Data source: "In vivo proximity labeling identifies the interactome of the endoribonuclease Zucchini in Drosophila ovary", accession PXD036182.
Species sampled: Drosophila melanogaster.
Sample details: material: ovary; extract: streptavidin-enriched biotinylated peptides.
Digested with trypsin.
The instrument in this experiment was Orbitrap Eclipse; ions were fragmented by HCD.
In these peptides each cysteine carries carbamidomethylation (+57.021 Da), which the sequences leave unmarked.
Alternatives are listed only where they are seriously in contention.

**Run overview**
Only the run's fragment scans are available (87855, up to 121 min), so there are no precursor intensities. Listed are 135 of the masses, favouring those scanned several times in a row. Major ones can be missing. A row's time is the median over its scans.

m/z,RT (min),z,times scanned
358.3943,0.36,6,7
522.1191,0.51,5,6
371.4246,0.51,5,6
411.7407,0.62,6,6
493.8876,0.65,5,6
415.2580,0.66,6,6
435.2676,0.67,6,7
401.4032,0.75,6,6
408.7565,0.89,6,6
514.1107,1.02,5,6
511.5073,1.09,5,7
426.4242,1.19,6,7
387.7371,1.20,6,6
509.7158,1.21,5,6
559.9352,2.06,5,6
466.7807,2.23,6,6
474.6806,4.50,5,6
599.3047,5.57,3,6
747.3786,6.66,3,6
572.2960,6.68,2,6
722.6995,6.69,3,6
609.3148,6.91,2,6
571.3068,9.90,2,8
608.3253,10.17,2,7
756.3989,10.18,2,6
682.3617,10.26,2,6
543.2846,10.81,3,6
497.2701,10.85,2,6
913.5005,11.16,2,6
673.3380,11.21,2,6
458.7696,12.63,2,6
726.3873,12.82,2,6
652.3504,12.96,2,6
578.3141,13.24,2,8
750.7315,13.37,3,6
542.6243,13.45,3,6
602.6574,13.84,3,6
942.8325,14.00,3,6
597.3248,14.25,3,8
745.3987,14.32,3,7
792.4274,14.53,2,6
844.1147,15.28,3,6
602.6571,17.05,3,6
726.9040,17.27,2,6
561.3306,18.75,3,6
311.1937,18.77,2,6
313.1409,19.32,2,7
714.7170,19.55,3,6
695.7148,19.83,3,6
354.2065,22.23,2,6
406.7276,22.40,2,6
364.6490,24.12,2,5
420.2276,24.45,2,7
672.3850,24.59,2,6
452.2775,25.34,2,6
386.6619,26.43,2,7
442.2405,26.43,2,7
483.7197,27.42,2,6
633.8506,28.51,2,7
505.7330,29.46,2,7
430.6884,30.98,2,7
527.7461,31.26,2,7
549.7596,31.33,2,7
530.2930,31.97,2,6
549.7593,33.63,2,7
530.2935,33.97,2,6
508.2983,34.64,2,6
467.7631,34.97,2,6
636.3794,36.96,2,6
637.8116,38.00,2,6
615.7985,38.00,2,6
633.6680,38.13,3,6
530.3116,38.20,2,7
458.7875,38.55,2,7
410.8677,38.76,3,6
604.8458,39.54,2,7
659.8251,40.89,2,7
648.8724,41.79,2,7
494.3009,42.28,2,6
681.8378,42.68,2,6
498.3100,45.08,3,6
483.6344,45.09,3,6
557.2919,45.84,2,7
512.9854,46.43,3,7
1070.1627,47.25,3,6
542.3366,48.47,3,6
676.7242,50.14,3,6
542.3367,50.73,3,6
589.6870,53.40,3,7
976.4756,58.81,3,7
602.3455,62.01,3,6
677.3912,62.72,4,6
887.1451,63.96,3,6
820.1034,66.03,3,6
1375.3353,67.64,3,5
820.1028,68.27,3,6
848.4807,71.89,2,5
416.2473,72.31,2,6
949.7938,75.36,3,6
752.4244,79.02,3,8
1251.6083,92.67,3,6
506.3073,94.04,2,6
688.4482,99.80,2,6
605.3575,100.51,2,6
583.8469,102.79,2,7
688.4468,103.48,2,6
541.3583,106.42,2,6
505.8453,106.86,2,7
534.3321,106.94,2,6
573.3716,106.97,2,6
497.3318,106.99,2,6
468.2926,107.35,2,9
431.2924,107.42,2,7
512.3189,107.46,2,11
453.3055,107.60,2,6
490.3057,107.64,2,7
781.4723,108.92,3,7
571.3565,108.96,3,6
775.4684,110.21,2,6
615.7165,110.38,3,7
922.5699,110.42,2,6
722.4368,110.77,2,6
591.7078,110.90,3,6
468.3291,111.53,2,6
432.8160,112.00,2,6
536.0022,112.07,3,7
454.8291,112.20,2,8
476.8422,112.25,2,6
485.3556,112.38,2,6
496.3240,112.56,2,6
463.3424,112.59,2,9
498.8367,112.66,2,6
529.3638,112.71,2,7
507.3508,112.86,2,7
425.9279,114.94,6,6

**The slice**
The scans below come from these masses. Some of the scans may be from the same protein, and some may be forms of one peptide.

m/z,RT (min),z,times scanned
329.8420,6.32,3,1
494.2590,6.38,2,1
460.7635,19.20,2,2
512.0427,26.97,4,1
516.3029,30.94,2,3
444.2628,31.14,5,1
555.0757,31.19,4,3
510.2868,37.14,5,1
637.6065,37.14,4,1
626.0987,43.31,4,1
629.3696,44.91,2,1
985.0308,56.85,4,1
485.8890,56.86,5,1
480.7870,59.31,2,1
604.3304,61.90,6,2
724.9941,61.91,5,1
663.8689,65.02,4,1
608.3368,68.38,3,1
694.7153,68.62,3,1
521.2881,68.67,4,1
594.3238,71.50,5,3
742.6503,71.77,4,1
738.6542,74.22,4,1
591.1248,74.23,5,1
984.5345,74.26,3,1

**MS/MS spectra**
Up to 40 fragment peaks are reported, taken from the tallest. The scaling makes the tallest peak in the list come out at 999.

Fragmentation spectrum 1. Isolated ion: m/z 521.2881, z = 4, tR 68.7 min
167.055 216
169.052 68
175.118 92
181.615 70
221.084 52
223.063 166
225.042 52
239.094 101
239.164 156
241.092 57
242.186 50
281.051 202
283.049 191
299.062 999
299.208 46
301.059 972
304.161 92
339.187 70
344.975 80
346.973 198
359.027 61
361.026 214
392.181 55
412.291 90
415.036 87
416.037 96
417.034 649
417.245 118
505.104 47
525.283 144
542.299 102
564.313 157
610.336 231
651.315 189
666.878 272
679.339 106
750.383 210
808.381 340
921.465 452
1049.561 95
Candidate peptides:
- MKLDYVLGLKIEDFLER 0.99
Source protein: Small ribosomal subunit protein uS4 (RpS9, P55935)
Explained peaks: y1 (175.118) | y2 (304.161) | y3 (417.245) | y4 (564.313) | y5 (679.339) | y6 (808.381) | y7 (921.465) | y8 (1049.561) | y8 2+ (525.283) | y10 2+ (610.336) | y11 2+ (666.878) | b5 (651.315) | b6 (750.383) | int GLK (299.208) | int LDY (392.181) | int LGLK (412.291)

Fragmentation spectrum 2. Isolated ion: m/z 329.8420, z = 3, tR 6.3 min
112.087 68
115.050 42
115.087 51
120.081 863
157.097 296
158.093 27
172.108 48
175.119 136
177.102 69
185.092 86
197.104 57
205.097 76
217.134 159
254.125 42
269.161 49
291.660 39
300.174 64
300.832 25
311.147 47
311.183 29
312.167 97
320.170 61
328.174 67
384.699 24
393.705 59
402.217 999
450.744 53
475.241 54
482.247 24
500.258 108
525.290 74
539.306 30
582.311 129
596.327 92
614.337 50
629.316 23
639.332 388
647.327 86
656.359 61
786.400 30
Candidate peptides:
- SPFGGGRPGR 0.99
Source protein: Small ribosomal subunit protein uS4 (RpS9, P55935)
Explained peaks: y1 (175.119) | y6 2+ (300.174) | y7 (656.359) | y8 2+ (402.217) | y9 2+ (450.744) | y9 3+ (300.832) | b2 (185.092) | y1-NH3 (158.093) | y3-H2O (311.183) | y3-NH3 (312.167) | y5-NH3 (525.290) | y6-NH3 (582.311) | y6-NH3 2+ (291.660) | y7-NH3 (639.332) | y7-NH3 2+ (320.170) | y8-NH3 (786.400) | y8-NH3 2+ (393.705) | a2 (157.097) | int GG (115.050) | int FG-CO (177.102) | int FG (205.097) | int GGGR (328.174) | Imm-R-NH3 (112.087) | Imm-F (120.081)

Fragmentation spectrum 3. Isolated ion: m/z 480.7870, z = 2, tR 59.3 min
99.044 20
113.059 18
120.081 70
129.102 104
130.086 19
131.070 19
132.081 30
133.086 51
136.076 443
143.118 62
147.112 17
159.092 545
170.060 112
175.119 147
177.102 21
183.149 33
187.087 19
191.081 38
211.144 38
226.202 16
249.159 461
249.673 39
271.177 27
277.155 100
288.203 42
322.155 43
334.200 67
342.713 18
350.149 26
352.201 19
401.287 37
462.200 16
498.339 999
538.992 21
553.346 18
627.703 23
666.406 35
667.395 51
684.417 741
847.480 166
Candidate peptides:
- IPWYLIR 0.65
Source protein: non-specific serine/threonine protein kinase (Dmel\CG8565, Q9VXN5), if the peptide is right
Explained peaks: y1 (175.119) | y2 (288.203) | y3 (401.287) | y6 (847.480) | b2 (211.144) | y2-NH3 (271.177) | a2 (183.149) | Imm-Y (136.076) | Imm-W (159.092)

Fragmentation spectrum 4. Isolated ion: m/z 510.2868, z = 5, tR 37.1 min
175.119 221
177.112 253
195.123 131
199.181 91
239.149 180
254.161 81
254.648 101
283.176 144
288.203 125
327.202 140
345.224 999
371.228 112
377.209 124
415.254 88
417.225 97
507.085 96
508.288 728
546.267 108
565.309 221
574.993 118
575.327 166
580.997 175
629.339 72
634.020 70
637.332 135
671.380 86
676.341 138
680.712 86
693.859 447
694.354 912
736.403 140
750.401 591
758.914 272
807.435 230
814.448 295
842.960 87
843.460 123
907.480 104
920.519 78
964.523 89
Candidate peptides:
- RPYEKARLDQELKIIGEYGLR 0.99
Source protein: Small ribosomal subunit protein uS4 (RpS9, P55935)
Explained peaks: y1 (175.119) | y2 (288.203) | y3 (345.224) | y4 (508.288) | y4 2+ (254.648) | y5 (637.332) | y6 (694.354) | y7 (807.435) | y8 (920.519) | b2 (254.161) | b3 (417.225) | b4 (546.267) | b9 2+ (565.309) | b9 3+ (377.209) | b10 2+ (629.339) | b11 2+ (693.859) | b12 2+ (750.401) | b13 2+ (814.448) | b14 3+ (580.997) | b17 3+ (680.712) | y6-H2O (676.341) | int ELK (371.228)

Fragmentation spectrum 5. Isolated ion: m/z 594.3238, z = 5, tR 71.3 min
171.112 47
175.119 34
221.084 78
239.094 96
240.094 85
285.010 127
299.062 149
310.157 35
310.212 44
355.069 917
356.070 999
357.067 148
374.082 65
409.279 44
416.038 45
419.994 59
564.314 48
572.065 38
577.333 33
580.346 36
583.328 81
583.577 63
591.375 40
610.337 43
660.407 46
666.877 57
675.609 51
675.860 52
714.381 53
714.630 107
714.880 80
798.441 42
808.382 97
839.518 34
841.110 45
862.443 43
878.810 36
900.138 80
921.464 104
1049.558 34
Compared with scan 1, the neutral mass is about 885.46 Da heavier. Shared peaks include scan 1's y1, y4, y6, y7, y8, y10 2+ and y11 2+.
Candidate peptides:
- IGVLDESRM(ox)KLDYVLGLKIEDFLER 0.90
Source protein: Small ribosomal subunit protein uS4 (RpS9, P55935)
Explained peaks: y1 (175.119) | y4 (564.314) | y6 (808.382) | y7 (921.464) | y8 (1049.558) | y10 2+ (610.337) | y11 2+ (666.877) | y21 3+ (862.443) | y22 3+ (900.138) | b2 (171.112)

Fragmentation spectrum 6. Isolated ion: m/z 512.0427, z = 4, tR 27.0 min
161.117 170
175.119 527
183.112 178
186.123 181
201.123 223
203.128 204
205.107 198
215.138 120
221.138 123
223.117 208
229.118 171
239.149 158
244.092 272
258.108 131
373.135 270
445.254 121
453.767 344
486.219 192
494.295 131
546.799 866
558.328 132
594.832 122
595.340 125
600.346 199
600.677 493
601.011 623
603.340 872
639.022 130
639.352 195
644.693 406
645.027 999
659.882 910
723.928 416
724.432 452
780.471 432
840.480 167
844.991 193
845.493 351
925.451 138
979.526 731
Candidate peptides:
- LDQELKIIGEYGLRNKR 0.99
Source protein: Small ribosomal subunit protein uS4 (RpS9, P55935)
Explained peaks: y1 (175.119) | y7 2+ (453.767) | y9 2+ (546.799) | y10 2+ (603.340) | y11 2+ (659.882) | y12 2+ (723.928) | y13 2+ (780.471) | y14 2+ (844.991) | y16 3+ (644.693) | b2 (229.118) | b4 (486.219) | b7 (840.480) | y7-NH3 2+ (445.254) | y10-NH3 2+ (594.832) | a2 (201.123) | int DQ (244.092) | int QE (258.108) | int DQE (373.135) | y12 2+ 13C (724.432) | y14 2+ 13C (845.493)

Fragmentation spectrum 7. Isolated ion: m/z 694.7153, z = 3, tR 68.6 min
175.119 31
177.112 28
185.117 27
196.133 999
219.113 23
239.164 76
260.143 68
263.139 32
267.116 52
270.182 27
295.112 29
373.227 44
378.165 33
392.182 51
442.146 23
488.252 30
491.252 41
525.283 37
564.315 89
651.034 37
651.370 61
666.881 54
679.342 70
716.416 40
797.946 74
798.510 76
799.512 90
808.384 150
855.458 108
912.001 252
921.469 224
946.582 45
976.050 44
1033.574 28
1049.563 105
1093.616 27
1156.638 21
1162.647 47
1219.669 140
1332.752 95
The same neutral mass as scan 1, at another charge and at about the same time. Shared peaks include scan 1's y1, y4, y5, y6, y7, y8, y8 2+ and y11 2+.
Candidate peptides:
- MKLDYVLGLKIEDFLER 0.99
Source protein: Small ribosomal subunit protein uS4 (RpS9, P55935)
Explained peaks: y1 (175.119) | y4 (564.315) | y5 (679.342) | y6 (808.384) | y7 (921.469) | y8 (1049.563) | y8 2+ (525.283) | y9 (1162.647) | y10 (1219.669) | y11 (1332.752) | y11 2+ (666.881) | y12 2+ (716.416) | y13 2+ (797.946) | y14 2+ (855.458) | y15 2+ (912.001) | y16 2+ (976.050) | y16 3+ (651.034) | b2 (260.143) | b3 (373.227) | b4 (488.252) | b9 (1033.574) | int YV (263.139) | int VLG (270.182) | int DYV (378.165) | int LDY (392.182) | int LDYV (491.252) | y16 3+ 13C (651.370)

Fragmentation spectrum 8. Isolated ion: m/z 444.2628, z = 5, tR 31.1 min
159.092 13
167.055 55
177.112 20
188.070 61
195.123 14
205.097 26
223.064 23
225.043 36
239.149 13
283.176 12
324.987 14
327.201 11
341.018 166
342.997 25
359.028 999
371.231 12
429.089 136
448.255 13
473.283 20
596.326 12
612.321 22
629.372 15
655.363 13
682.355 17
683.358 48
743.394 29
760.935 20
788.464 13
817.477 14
Candidate peptides:
- GLTPSKIGIILRDSHGVAQVR 0.60
Source protein: Small ribosomal subunit protein uS15 (RpS13, Q03334), if the peptide is right
Explained peaks: y4 (473.283) | y6 (629.372) | y14 2+ (760.935) | y15 2+ (817.477)

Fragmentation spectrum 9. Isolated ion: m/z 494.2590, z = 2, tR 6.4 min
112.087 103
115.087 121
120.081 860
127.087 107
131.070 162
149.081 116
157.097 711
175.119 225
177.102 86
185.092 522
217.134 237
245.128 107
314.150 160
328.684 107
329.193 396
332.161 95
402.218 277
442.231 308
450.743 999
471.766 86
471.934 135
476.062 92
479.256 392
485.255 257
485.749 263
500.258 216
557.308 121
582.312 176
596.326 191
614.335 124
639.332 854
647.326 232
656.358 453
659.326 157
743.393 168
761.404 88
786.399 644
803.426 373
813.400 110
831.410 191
The same neutral mass as scan 2, at another charge and at about the same time. The peaks in common include scan 2's b2, y1, y7, y8 2+ and y9 2+.
Candidate peptides:
- SPFGGGRPGR 0.99
Source protein: Small ribosomal subunit protein uS4 (RpS9, P55935)
Explained peaks: y1 (175.119) | y3 (329.193) | y7 (656.358) | y7 2+ (328.684) | y8 (803.426) | y8 2+ (402.218) | y9 2+ (450.743) | b2 (185.092) | b3 (332.161) | b7 (659.326) | b9 (813.400) | y6-NH3 (582.312) | y7-NH3 (639.332) | y8-NH3 (786.399) | y9-NH3 2+ (442.231) | b3-H2O (314.150) | a2 (157.097) | precursor-H2O 2+ (485.255) | precursor-NH3 2+ (485.749) | int PF-CO (217.134) | int PF (245.128) | Imm-R-NH3 (112.087) | Imm-F (120.081)

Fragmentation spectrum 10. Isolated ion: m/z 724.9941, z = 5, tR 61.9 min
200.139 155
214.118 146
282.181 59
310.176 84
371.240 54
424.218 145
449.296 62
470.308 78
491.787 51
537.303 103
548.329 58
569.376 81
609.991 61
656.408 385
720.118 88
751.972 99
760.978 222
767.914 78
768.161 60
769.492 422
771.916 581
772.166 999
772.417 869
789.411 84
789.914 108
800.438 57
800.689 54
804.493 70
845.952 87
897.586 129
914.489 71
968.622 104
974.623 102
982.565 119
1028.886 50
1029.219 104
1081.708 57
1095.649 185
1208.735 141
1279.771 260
Candidate peptides:
- (pyro)-QVVNIPSFVVRLDSQKHIDFSLKSPFGGGRPGR 0.60
Source protein: Small ribosomal subunit protein uS4 (RpS9, P55935), if the peptide is right
Explained peaks: y15 2+ (789.411) | y16 2+ (845.952) | y17 2+ (914.489) | y17 3+ (609.991) | y28 3+ (1028.886) | b3 (310.176) | b4 (424.218) | b5 (537.303) | a3 (282.181) | y15 2+ 13C (789.914) | y28 3+ 13C (1029.219)

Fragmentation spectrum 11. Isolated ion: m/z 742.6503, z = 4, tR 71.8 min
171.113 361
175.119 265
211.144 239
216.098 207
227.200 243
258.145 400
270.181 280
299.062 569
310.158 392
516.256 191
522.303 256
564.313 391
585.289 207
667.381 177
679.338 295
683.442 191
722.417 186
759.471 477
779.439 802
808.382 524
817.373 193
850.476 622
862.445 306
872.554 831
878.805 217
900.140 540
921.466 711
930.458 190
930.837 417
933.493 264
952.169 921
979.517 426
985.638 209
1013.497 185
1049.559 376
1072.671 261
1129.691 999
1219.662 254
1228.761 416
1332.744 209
The same neutral mass as scan 5, in a different charge state. The peaks in common include that scan's b2, y1, y4, y6, y7, y8, y21 3+ and y22 3+.
Candidate peptides:
- IGVLDESRM(ox)KLDYVLGLKIEDFLER 0.99
Source protein: Small ribosomal subunit protein uS4 (RpS9, P55935)
Explained peaks: y1 (175.119) | y4 (564.313) | y5 (679.338) | y6 (808.382) | y7 (921.466) | y8 (1049.559) | y10 (1219.662) | y11 (1332.744) | y21 3+ (862.445) | y22 3+ (900.140) | y24 3+ (952.169) | b2 (171.113) | b3 (270.181)
Looks chimeric with: SAVVGSIITSLGILR [z=2] - b3 (258.145) | y7 (759.471) | y8 (872.554) | y9 (985.638) | y10 (1072.671) | y11 (1129.691) | y12 (1228.761)

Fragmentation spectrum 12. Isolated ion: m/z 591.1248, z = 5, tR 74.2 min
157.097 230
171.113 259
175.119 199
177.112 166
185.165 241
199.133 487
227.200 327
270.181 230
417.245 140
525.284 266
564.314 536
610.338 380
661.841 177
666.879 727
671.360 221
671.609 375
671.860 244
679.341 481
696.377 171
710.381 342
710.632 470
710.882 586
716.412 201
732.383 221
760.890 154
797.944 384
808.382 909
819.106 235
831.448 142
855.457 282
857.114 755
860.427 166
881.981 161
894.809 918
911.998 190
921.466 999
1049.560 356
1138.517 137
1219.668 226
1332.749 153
Compared with scan 11, the neutral mass is about 15.98 Da lighter. The peaks in common include scan 11's y1, y4, y5, y6, y7, y8, y10 and y11. Shifted by that mass, divided by the ion's charge: scan 11's y21 3+ to 857.114, y22 3+ to 894.809.
Candidate peptides:
- IGVLDESRMKLDYVLGLKIEDFLER 0.99
Source protein: Small ribosomal subunit protein uS4 (RpS9, P55935)
Explained peaks: y1 (175.119) | y3 (417.245) | y4 (564.314) | y5 (679.341) | y6 (808.382) | y7 (921.466) | y8 (1049.560) | y8 2+ (525.284) | y10 (1219.668) | y10 2+ (610.338) | y11 (1332.749) | y11 2+ (666.879) | y12 2+ (716.412) | y13 2+ (797.944) | y14 2+ (855.457) | y15 2+ (911.998) | y21 3+ (857.114) | y22 3+ (894.809) | b2 (171.113) | b3 (270.181) | b13 2+ (760.890) | int GV (157.097)

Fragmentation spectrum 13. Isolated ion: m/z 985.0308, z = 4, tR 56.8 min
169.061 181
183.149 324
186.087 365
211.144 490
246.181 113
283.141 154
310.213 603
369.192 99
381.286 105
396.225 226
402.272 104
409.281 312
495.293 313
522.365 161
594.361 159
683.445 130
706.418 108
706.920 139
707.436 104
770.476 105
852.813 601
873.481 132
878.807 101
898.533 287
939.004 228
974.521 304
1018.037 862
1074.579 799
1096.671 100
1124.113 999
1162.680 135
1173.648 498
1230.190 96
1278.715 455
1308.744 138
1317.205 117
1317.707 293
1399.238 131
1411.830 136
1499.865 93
Candidate peptides: unassigned

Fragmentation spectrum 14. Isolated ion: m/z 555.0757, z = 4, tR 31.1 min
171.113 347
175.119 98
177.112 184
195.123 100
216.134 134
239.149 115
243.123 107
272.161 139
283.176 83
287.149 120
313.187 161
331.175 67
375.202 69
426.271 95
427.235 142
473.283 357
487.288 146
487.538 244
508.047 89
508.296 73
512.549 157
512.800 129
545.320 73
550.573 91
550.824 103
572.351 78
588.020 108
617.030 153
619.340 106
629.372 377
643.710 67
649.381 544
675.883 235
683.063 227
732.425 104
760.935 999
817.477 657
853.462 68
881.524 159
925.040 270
Candidate peptides:
- GLTPSKIGIILRDSHGVAQVR 0.99
Source protein: Small ribosomal subunit protein uS15 (RpS13, Q03334)
Explained peaks: y1 (175.119) | y4 (473.283) | y5 (572.351) | y6 (629.372) | y8 (853.462) | y8 2+ (427.235) | y11 2+ (619.340) | y12 2+ (675.883) | y13 2+ (732.425) | y14 2+ (760.935) | y15 2+ (817.477) | y15 3+ (545.320) | y16 2+ (881.524) | y16 3+ (588.020) | y17 2+ (925.040) | y17 3+ (617.030) | y18 3+ (649.381) | y18 4+ (487.288) | y19 3+ (683.063) | y19 4+ (512.549) | b2 (171.113) | b3 (272.161) | y7-NH3 2+ (375.202) | precursor-H2O 4+ (550.573) | precursor-NH3 4+ (550.824) | int SK (216.134) | int PSK (313.187) | int PSKI (426.271) | y18 4+ 13C (487.538) | y19 4+ 13C (512.800)

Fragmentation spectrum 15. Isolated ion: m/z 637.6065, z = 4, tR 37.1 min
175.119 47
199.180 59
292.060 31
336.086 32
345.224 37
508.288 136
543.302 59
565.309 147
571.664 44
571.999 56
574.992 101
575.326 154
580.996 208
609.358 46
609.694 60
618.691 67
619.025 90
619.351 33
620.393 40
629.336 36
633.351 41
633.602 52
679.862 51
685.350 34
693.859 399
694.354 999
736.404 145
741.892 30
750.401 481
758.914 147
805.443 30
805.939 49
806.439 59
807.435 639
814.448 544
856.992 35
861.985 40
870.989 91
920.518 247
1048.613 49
Same neutral mass as scan 4, in a different charge state and at about the same time. Shared peaks include scan 4's b13 2+, b14 3+, y1, y3, y4, y6, y7 and y8.
Candidate peptides:
- RPYEKARLDQELKIIGEYGLR 0.99
Source protein: Small ribosomal subunit protein uS4 (RpS9, P55935)
Explained peaks: y1 (175.119) | y3 (345.224) | y4 (508.288) | y6 (694.354) | y7 (807.435) | y8 (920.518) | y9 (1048.613) | b9 2+ (565.309) | b10 2+ (629.336) | b11 2+ (693.859) | b12 2+ (750.401) | b13 2+ (814.448) | b13 3+ (543.302) | b14 2+ (870.989) | b14 3+ (580.996) | b15 3+ (618.691) | b11-NH3 2+ (685.350) | b12-NH3 2+ (741.892) | b13-H2O 2+ (805.443) | b13-NH3 2+ (805.939) | b14-H2O 2+ (861.985) | precursor-NH3 4+ (633.351) | b15 3+ 13C (619.025) | precursor-NH3 4+ 13C (633.602) | b13-NH3 2+ 13C (806.439)

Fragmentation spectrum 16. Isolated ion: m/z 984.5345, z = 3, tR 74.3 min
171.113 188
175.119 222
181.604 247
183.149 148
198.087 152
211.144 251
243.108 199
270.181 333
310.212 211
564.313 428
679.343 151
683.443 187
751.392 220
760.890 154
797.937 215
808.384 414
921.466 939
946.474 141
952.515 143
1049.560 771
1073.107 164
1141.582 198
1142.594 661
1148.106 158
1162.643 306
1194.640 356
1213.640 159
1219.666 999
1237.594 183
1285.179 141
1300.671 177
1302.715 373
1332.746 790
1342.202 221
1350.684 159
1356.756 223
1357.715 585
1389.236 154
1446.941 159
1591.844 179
Same neutral mass as scan 12, at another charge and at about the same time. Recurring here: that scan's y4, y5, y6, y7, y8, y10, y11 and y13 2+.
Candidate peptides:
- IGVLDESRMKLDYVLGLKIEDFLER 0.99
Source protein: Small ribosomal subunit protein uS4 (RpS9, P55935)
Explained peaks: y1 (175.119) | y4 (564.313) | y5 (679.343) | y6 (808.384) | y7 (921.466) | y8 (1049.560) | y9 (1162.643) | y10 (1219.666) | y11 (1332.746) | y13 2+ (797.937) | y21 2+ (1285.179) | b2 (171.113) | b3 (270.181) | b12 (1357.715) | b13 2+ (760.890) | b21 2+ (1194.640) | b24 2+ (1389.236)
Looks chimeric with: VKPPFYAM(ox)YEQGLISAPVFSFYLNR [z=3] - y7 (946.474) | y9 (1142.594) | y10 (1213.640) | y11 (1300.671)

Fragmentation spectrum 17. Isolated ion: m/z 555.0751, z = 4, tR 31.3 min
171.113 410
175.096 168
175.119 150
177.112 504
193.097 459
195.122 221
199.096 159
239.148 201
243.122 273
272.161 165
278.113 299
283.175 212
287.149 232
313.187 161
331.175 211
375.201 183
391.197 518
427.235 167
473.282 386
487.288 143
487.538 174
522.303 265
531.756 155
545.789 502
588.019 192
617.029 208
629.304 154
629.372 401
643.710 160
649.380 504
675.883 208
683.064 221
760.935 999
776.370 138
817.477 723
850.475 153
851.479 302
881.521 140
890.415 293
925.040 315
The same precursor as scan 14 and at about the same time. Shared peaks include scan 14's y15 2+, y16 2+, y16 3+, y17 2+, y17 3+, y18 3+, y18 4+ and y19 3+.
Candidate peptides:
- GLTPSKIGIILRDSHGVAQVR 0.99
Source protein: Small ribosomal subunit protein uS15 (RpS13, Q03334)
Explained peaks: y1 (175.119) | y4 (473.282) | y6 (629.372) | y8 2+ (427.235) | y12 2+ (675.883) | y14 2+ (760.935) | y15 2+ (817.477) | y16 2+ (881.521) | y16 3+ (588.019) | y17 2+ (925.040) | y17 3+ (617.029) | y18 3+ (649.380) | y18 4+ (487.288) | y19 3+ (683.064) | b2 (171.113) | b3 (272.161) | int PSK (313.187) | y18 4+ 13C (487.538)

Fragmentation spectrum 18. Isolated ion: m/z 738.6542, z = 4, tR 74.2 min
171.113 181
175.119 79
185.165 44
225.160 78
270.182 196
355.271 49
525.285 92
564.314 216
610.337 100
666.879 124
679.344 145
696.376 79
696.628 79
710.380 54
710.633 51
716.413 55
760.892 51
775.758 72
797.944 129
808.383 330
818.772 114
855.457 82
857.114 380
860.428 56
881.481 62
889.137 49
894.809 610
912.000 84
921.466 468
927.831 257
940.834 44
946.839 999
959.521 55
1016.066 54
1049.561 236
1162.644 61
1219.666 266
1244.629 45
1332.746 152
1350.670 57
Same neutral mass as scan 12, in a different charge state and at about the same time. Recurring here: scan 12's y11, y11 2+, y12 2+, y13 2+, y14 2+, y15 2+, y21 3+ and y22 3+.
Candidate peptides:
- IGVLDESRMKLDYVLGLKIEDFLER 0.99
Source protein: Small ribosomal subunit protein uS4 (RpS9, P55935)
Explained peaks: y1 (175.119) | y4 (564.314) | y5 (679.344) | y6 (808.383) | y7 (921.466) | y8 (1049.561) | y8 2+ (525.285) | y9 (1162.644) | y10 (1219.666) | y10 2+ (610.337) | y11 (1332.746) | y11 2+ (666.879) | y12 2+ (716.413) | y13 2+ (797.944) | y14 2+ (855.457) | y15 2+ (912.000) | y19 3+ (775.758) | y20 3+ (818.772) | y21 3+ (857.114) | y22 3+ (894.809) | y23 3+ (927.831) | y24 3+ (946.839) | y24 4+ (710.380) | b2 (171.113) | b3 (270.182) | b13 2+ (760.892) | b18 2+ (1016.066) | int LKI (355.271) | y24 4+ 13C (710.633)

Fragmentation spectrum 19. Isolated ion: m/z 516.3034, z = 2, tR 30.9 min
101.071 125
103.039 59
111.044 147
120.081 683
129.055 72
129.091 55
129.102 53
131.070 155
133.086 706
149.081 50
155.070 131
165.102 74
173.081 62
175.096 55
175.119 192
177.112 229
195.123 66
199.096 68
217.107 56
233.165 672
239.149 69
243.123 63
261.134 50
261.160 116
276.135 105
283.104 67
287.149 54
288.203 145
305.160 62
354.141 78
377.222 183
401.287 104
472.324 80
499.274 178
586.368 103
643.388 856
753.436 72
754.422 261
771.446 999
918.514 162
Candidate peptides:
- LFQGNALLR 0.99
Source protein: Small ribosomal subunit protein uS4 (RpS9, P55935)
Explained peaks: y1 (175.119) | y2 (288.203) | y3 (401.287) | y4 (472.324) | y5 (586.368) | y6 (643.388) | y7 (771.446) | y8 (918.514) | b2 (261.160) | y7-NH3 (754.422) | a2 (233.165) | int FQ (276.135) | Imm-Q (101.071) | Imm-F (120.081)

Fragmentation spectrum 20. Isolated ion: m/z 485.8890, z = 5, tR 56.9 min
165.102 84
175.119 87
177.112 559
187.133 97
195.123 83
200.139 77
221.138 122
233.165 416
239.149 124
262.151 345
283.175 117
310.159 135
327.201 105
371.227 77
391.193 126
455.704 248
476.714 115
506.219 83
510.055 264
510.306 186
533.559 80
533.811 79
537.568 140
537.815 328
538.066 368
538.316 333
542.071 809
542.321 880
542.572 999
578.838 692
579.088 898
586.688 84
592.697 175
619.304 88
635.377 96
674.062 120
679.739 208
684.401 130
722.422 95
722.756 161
Candidate peptides:
- LFQGNALLRRLVRIGVLDESR 0.90
Source protein: Small ribosomal subunit protein uS4 (RpS9, P55935)
Explained peaks: y1 (175.119) | y2 (262.151) | y3 (391.193) | y4 (506.219) | y5 (619.304) | y5 2+ (310.159) | y18 3+ (679.739) | y19 3+ (722.422) | a2 (233.165) | y19 3+ 13C (722.756)

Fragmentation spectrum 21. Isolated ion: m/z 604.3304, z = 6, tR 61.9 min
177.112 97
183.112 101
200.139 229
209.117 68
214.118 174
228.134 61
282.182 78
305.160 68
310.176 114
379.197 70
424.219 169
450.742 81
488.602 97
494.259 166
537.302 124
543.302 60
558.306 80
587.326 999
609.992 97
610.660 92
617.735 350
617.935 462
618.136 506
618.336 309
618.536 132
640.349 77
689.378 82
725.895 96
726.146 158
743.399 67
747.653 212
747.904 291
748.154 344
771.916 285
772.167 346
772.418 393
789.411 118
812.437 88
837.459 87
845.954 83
Candidate peptides:
- (pyro)-QVVNIPSFVVRLDSQKHIDFSLKSPFGGGRPGR 0.90
Source protein: Small ribosomal subunit protein uS4 (RpS9, P55935)
Explained peaks: y9 2+ (450.742) | y10 2+ (494.259) | y11 2+ (558.306) | y15 2+ (789.411) | y16 2+ (845.954) | y17 3+ (609.992) | b3 (310.176) | b4 (424.219) | b5 (537.302) | a2 (183.112) | a3 (282.182)

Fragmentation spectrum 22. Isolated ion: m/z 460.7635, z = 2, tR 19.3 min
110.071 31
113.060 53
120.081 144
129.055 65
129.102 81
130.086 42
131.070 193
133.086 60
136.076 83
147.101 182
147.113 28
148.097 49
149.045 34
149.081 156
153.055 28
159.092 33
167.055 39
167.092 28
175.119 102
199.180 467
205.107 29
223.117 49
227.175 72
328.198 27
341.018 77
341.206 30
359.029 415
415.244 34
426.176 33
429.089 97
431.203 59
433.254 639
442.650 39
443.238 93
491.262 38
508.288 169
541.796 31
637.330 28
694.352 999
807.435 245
Relative to scan 15, the neutral mass is about 1626.88 Da lighter. Recurring here: scan 15's y1, y4, y6 and y7.
Candidate peptides:
- IIGEYGLR 0.99
Source protein: Small ribosomal subunit protein uS4 (RpS9, P55935)
Explained peaks: y1 (175.119) | y4 (508.288) | y5 (637.330) | y6 (694.352) | y7 (807.435) | b2 (227.175) | y3-NH3 (328.198) | y4-NH3 (491.262) | a2 (199.180) | Imm-Y (136.076)

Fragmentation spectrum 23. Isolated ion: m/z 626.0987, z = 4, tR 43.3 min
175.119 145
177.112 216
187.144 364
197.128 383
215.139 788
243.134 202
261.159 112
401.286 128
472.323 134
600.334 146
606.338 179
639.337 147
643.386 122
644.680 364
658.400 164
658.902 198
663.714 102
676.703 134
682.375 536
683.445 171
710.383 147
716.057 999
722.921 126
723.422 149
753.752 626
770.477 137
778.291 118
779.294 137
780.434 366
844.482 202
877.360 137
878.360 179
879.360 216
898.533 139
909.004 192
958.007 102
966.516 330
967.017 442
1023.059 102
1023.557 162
Against scan 19, the neutral mass is about 1469.77 Da heavier. Recurring here: scan 19's y1, y3, y4 and y6.
Candidate peptides:
- ELLTLDEKDEKRLFQGNALLR 0.99
Source protein: Small ribosomal subunit protein uS4 (RpS9, P55935)
Explained peaks: y1 (175.119) | y3 (401.286) | y4 (472.323) | y6 (643.386) | y11 2+ (658.400) | y12 2+ (722.921) | y13 2+ (780.434) | y14 2+ (844.482) | y15 2+ (909.004) | y15 3+ (606.338) | y16 2+ (966.516) | y16 3+ (644.680) | y17 2+ (1023.059) | y17 3+ (682.375) | y18 3+ (716.057) | y19 3+ (753.752) | b2 (243.134) | b16 3+ (639.337) | y16-NH3 2+ (958.007) | a2 (215.139) | int LF (261.159) | y11 2+ 13C (658.902) | y12 2+ 13C (723.422) | y16 2+ 13C (967.017) | y17 2+ 13C (1023.557)

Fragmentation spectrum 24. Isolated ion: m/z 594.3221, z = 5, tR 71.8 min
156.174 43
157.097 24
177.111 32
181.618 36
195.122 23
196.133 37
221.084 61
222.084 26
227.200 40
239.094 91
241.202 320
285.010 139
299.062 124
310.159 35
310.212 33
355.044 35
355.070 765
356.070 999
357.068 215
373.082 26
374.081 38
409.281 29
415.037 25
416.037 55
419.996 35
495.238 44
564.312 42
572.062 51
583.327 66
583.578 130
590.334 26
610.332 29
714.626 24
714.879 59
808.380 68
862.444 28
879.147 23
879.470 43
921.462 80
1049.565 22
The same neutral mass as scan 11, in a different charge state and at about the same time. Shared peaks include that scan's y4, y6, y7, y8 and y21 3+.
Candidate peptides:
- IGVLDESRM(ox)KLDYVLGLKIEDFLER 0.90
Source protein: Small ribosomal subunit protein uS4 (RpS9, P55935)
Explained peaks: y4 (564.312) | y6 (808.380) | y7 (921.462) | y8 (1049.565) | y10 2+ (610.332) | y21 3+ (862.444)

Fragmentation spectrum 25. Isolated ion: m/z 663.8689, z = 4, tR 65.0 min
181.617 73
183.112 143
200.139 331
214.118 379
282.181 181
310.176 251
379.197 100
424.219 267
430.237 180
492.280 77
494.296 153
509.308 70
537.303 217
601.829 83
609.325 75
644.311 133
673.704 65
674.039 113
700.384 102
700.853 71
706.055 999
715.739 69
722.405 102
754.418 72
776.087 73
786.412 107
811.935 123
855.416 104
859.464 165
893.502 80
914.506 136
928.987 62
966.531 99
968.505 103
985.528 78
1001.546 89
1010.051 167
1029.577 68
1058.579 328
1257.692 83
Against scan 21, this peptide measures about 968.49 Da lighter. Recurring here: scan 21's b3, b4 and b5.
Candidate peptides:
- (pyro)-QVVNIPSFVVRLDSQKHIDFSLK 0.90
Source protein: Small ribosomal subunit protein uS4 (RpS9, P55935)
Explained peaks: y4 (494.296) | y5 (609.325) | y6 (722.405) | y7 (859.464) | y7 2+ (430.237) | y10 2+ (601.829) | y16 2+ (966.531) | y17 2+ (1010.051) | y17 3+ (673.704) | y18 2+ (1058.579) | y18 3+ (706.055) | b3 (310.176) | b4 (424.219) | b5 (537.303) | y17-NH3 2+ (1001.546) | a2 (183.112) | a3 (282.181) | a5 (509.308) | int VN (214.118) | y17 3+ 13C (674.039)

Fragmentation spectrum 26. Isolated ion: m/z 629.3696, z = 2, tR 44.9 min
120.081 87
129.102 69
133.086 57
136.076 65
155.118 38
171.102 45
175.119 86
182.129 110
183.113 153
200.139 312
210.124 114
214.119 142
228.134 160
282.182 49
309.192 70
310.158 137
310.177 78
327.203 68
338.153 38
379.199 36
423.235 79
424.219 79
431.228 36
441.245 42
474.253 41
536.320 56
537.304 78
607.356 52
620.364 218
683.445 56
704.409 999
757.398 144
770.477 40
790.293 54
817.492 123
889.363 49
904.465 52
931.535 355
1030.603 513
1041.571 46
Candidate peptides:
- QVVNIPSFVVR 0.99
Source protein: Small ribosomal subunit protein uS4 (RpS9, P55935)
Explained peaks: y1 (175.119) | y5 (607.356) | y6 (704.409) | y7 (817.492) | y8 (931.535) | y9 (1030.603) | b2 (228.134) | b3 (327.203) | b4 (441.245) | b2-H2O (210.124) | b3-H2O (309.192) | b3-NH3 (310.177) | b4-H2O (423.235) | b4-NH3 (424.219) | b5-H2O (536.320) | b5-NH3 (537.304) | a2 (200.139) | precursor-H2O 2+ (620.364) | int VN (214.119) | int PSFV (431.228) | Imm-F (120.081)

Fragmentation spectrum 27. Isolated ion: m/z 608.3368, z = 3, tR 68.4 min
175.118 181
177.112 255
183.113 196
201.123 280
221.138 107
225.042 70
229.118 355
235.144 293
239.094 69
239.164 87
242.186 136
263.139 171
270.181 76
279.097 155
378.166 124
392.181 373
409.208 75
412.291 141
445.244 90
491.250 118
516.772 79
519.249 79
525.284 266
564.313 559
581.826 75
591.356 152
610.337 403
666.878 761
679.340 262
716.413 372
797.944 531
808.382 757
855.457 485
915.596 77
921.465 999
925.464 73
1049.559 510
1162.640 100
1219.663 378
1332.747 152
Relative to scan 1, the neutral mass is about 259.13 Da lighter. The peaks in common include that scan's y4, y5, y6, y7, y8, y8 2+, y10 2+ and y11 2+. Moved by the same mass: that scan's b5 to 392.181 (b3 here), b6 to 491.250 (b4 here).
Candidate peptides:
- LDYVLGLKIEDFLER 0.99
Source protein: Small ribosomal subunit protein uS4 (RpS9, P55935)
Explained peaks: y1 (175.118) | y4 (564.313) | y5 (679.340) | y6 (808.382) | y7 (921.465) | y8 (1049.559) | y8 2+ (525.284) | y9 (1162.640) | y9 2+ (581.826) | y10 (1219.663) | y10 2+ (610.337) | y11 (1332.747) | y11 2+ (666.878) | y12 2+ (716.413) | y13 2+ (797.944) | y14 2+ (855.457) | b2 (229.118) | b3 (392.181) | b4 (491.250) | y8-NH3 2+ (516.772) | a2 (201.123) | int YV-CO (235.144) | int LK (242.186) | int YV (263.139) | int VLG (270.181) | int DY (279.097) | int DYV (378.166) | int LGLK (412.291)

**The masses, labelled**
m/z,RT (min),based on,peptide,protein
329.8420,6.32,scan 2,SPFGGGRPGR,RpS9
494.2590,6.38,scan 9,SPFGGGRPGR,RpS9
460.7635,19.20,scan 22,IIGEYGLR,RpS9
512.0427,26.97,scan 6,LDQELKIIGEYGLRNKR,RpS9
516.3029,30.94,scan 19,LFQGNALLR,RpS9
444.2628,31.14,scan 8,GLTPSKIGIILRDSHGVAQVR (uncertain),"RpS13, if the peptide is right"
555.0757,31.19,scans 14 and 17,GLTPSKIGIILRDSHGVAQVR,RpS13
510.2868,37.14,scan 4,RPYEKARLDQELKIIGEYGLR,RpS9
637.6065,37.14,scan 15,RPYEKARLDQELKIIGEYGLR,RpS9
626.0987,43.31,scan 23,ELLTLDEKDEKRLFQGNALLR,RpS9
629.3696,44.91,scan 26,QVVNIPSFVVR,RpS9
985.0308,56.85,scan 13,unknown,-
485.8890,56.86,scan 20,LFQGNALLRRLVRIGVLDESR,RpS9
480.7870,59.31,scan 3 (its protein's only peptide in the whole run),IPWYLIR (uncertain),"non-specific serine/threonine protein kinase (Q9VXN5), if the peptide is right (rests on one peptide)"
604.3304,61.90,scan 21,(pyro)-QVVNIPSFVVRLDSQKHIDFSLKSPFGGGRPGR,RpS9
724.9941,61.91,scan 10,(pyro)-QVVNIPSFVVRLDSQKHIDFSLKSPFGGGRPGR (uncertain),"RpS9, if the peptide is right"
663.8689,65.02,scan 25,(pyro)-QVVNIPSFVVRLDSQKHIDFSLK,RpS9
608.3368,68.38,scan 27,LDYVLGLKIEDFLER,RpS9
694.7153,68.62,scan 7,MKLDYVLGLKIEDFLER,RpS9
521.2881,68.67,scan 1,MKLDYVLGLKIEDFLER,RpS9
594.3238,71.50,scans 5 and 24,IGVLDESRM(ox)KLDYVLGLKIEDFLER,RpS9
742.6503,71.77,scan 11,IGVLDESRM(ox)KLDYVLGLKIEDFLER,RpS9
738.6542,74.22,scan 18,IGVLDESRMKLDYVLGLKIEDFLER,RpS9
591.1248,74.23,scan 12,IGVLDESRMKLDYVLGLKIEDFLER,RpS9
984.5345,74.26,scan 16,IGVLDESRMKLDYVLGLKIEDFLER,RpS9

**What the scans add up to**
- Scans 1, 2, 4, 5, 6, 7, 9, 11, 12, 15, 16, 18, 19, 20, 21, 22, 23, 24, 25, 26 and 27: 13 peptides of Small ribosomal subunit protein uS4 (RpS9, P55935). These scans cover residues 19-42, 60-109 and 141-173 of its 195 residues. Scan 10 may belong here too.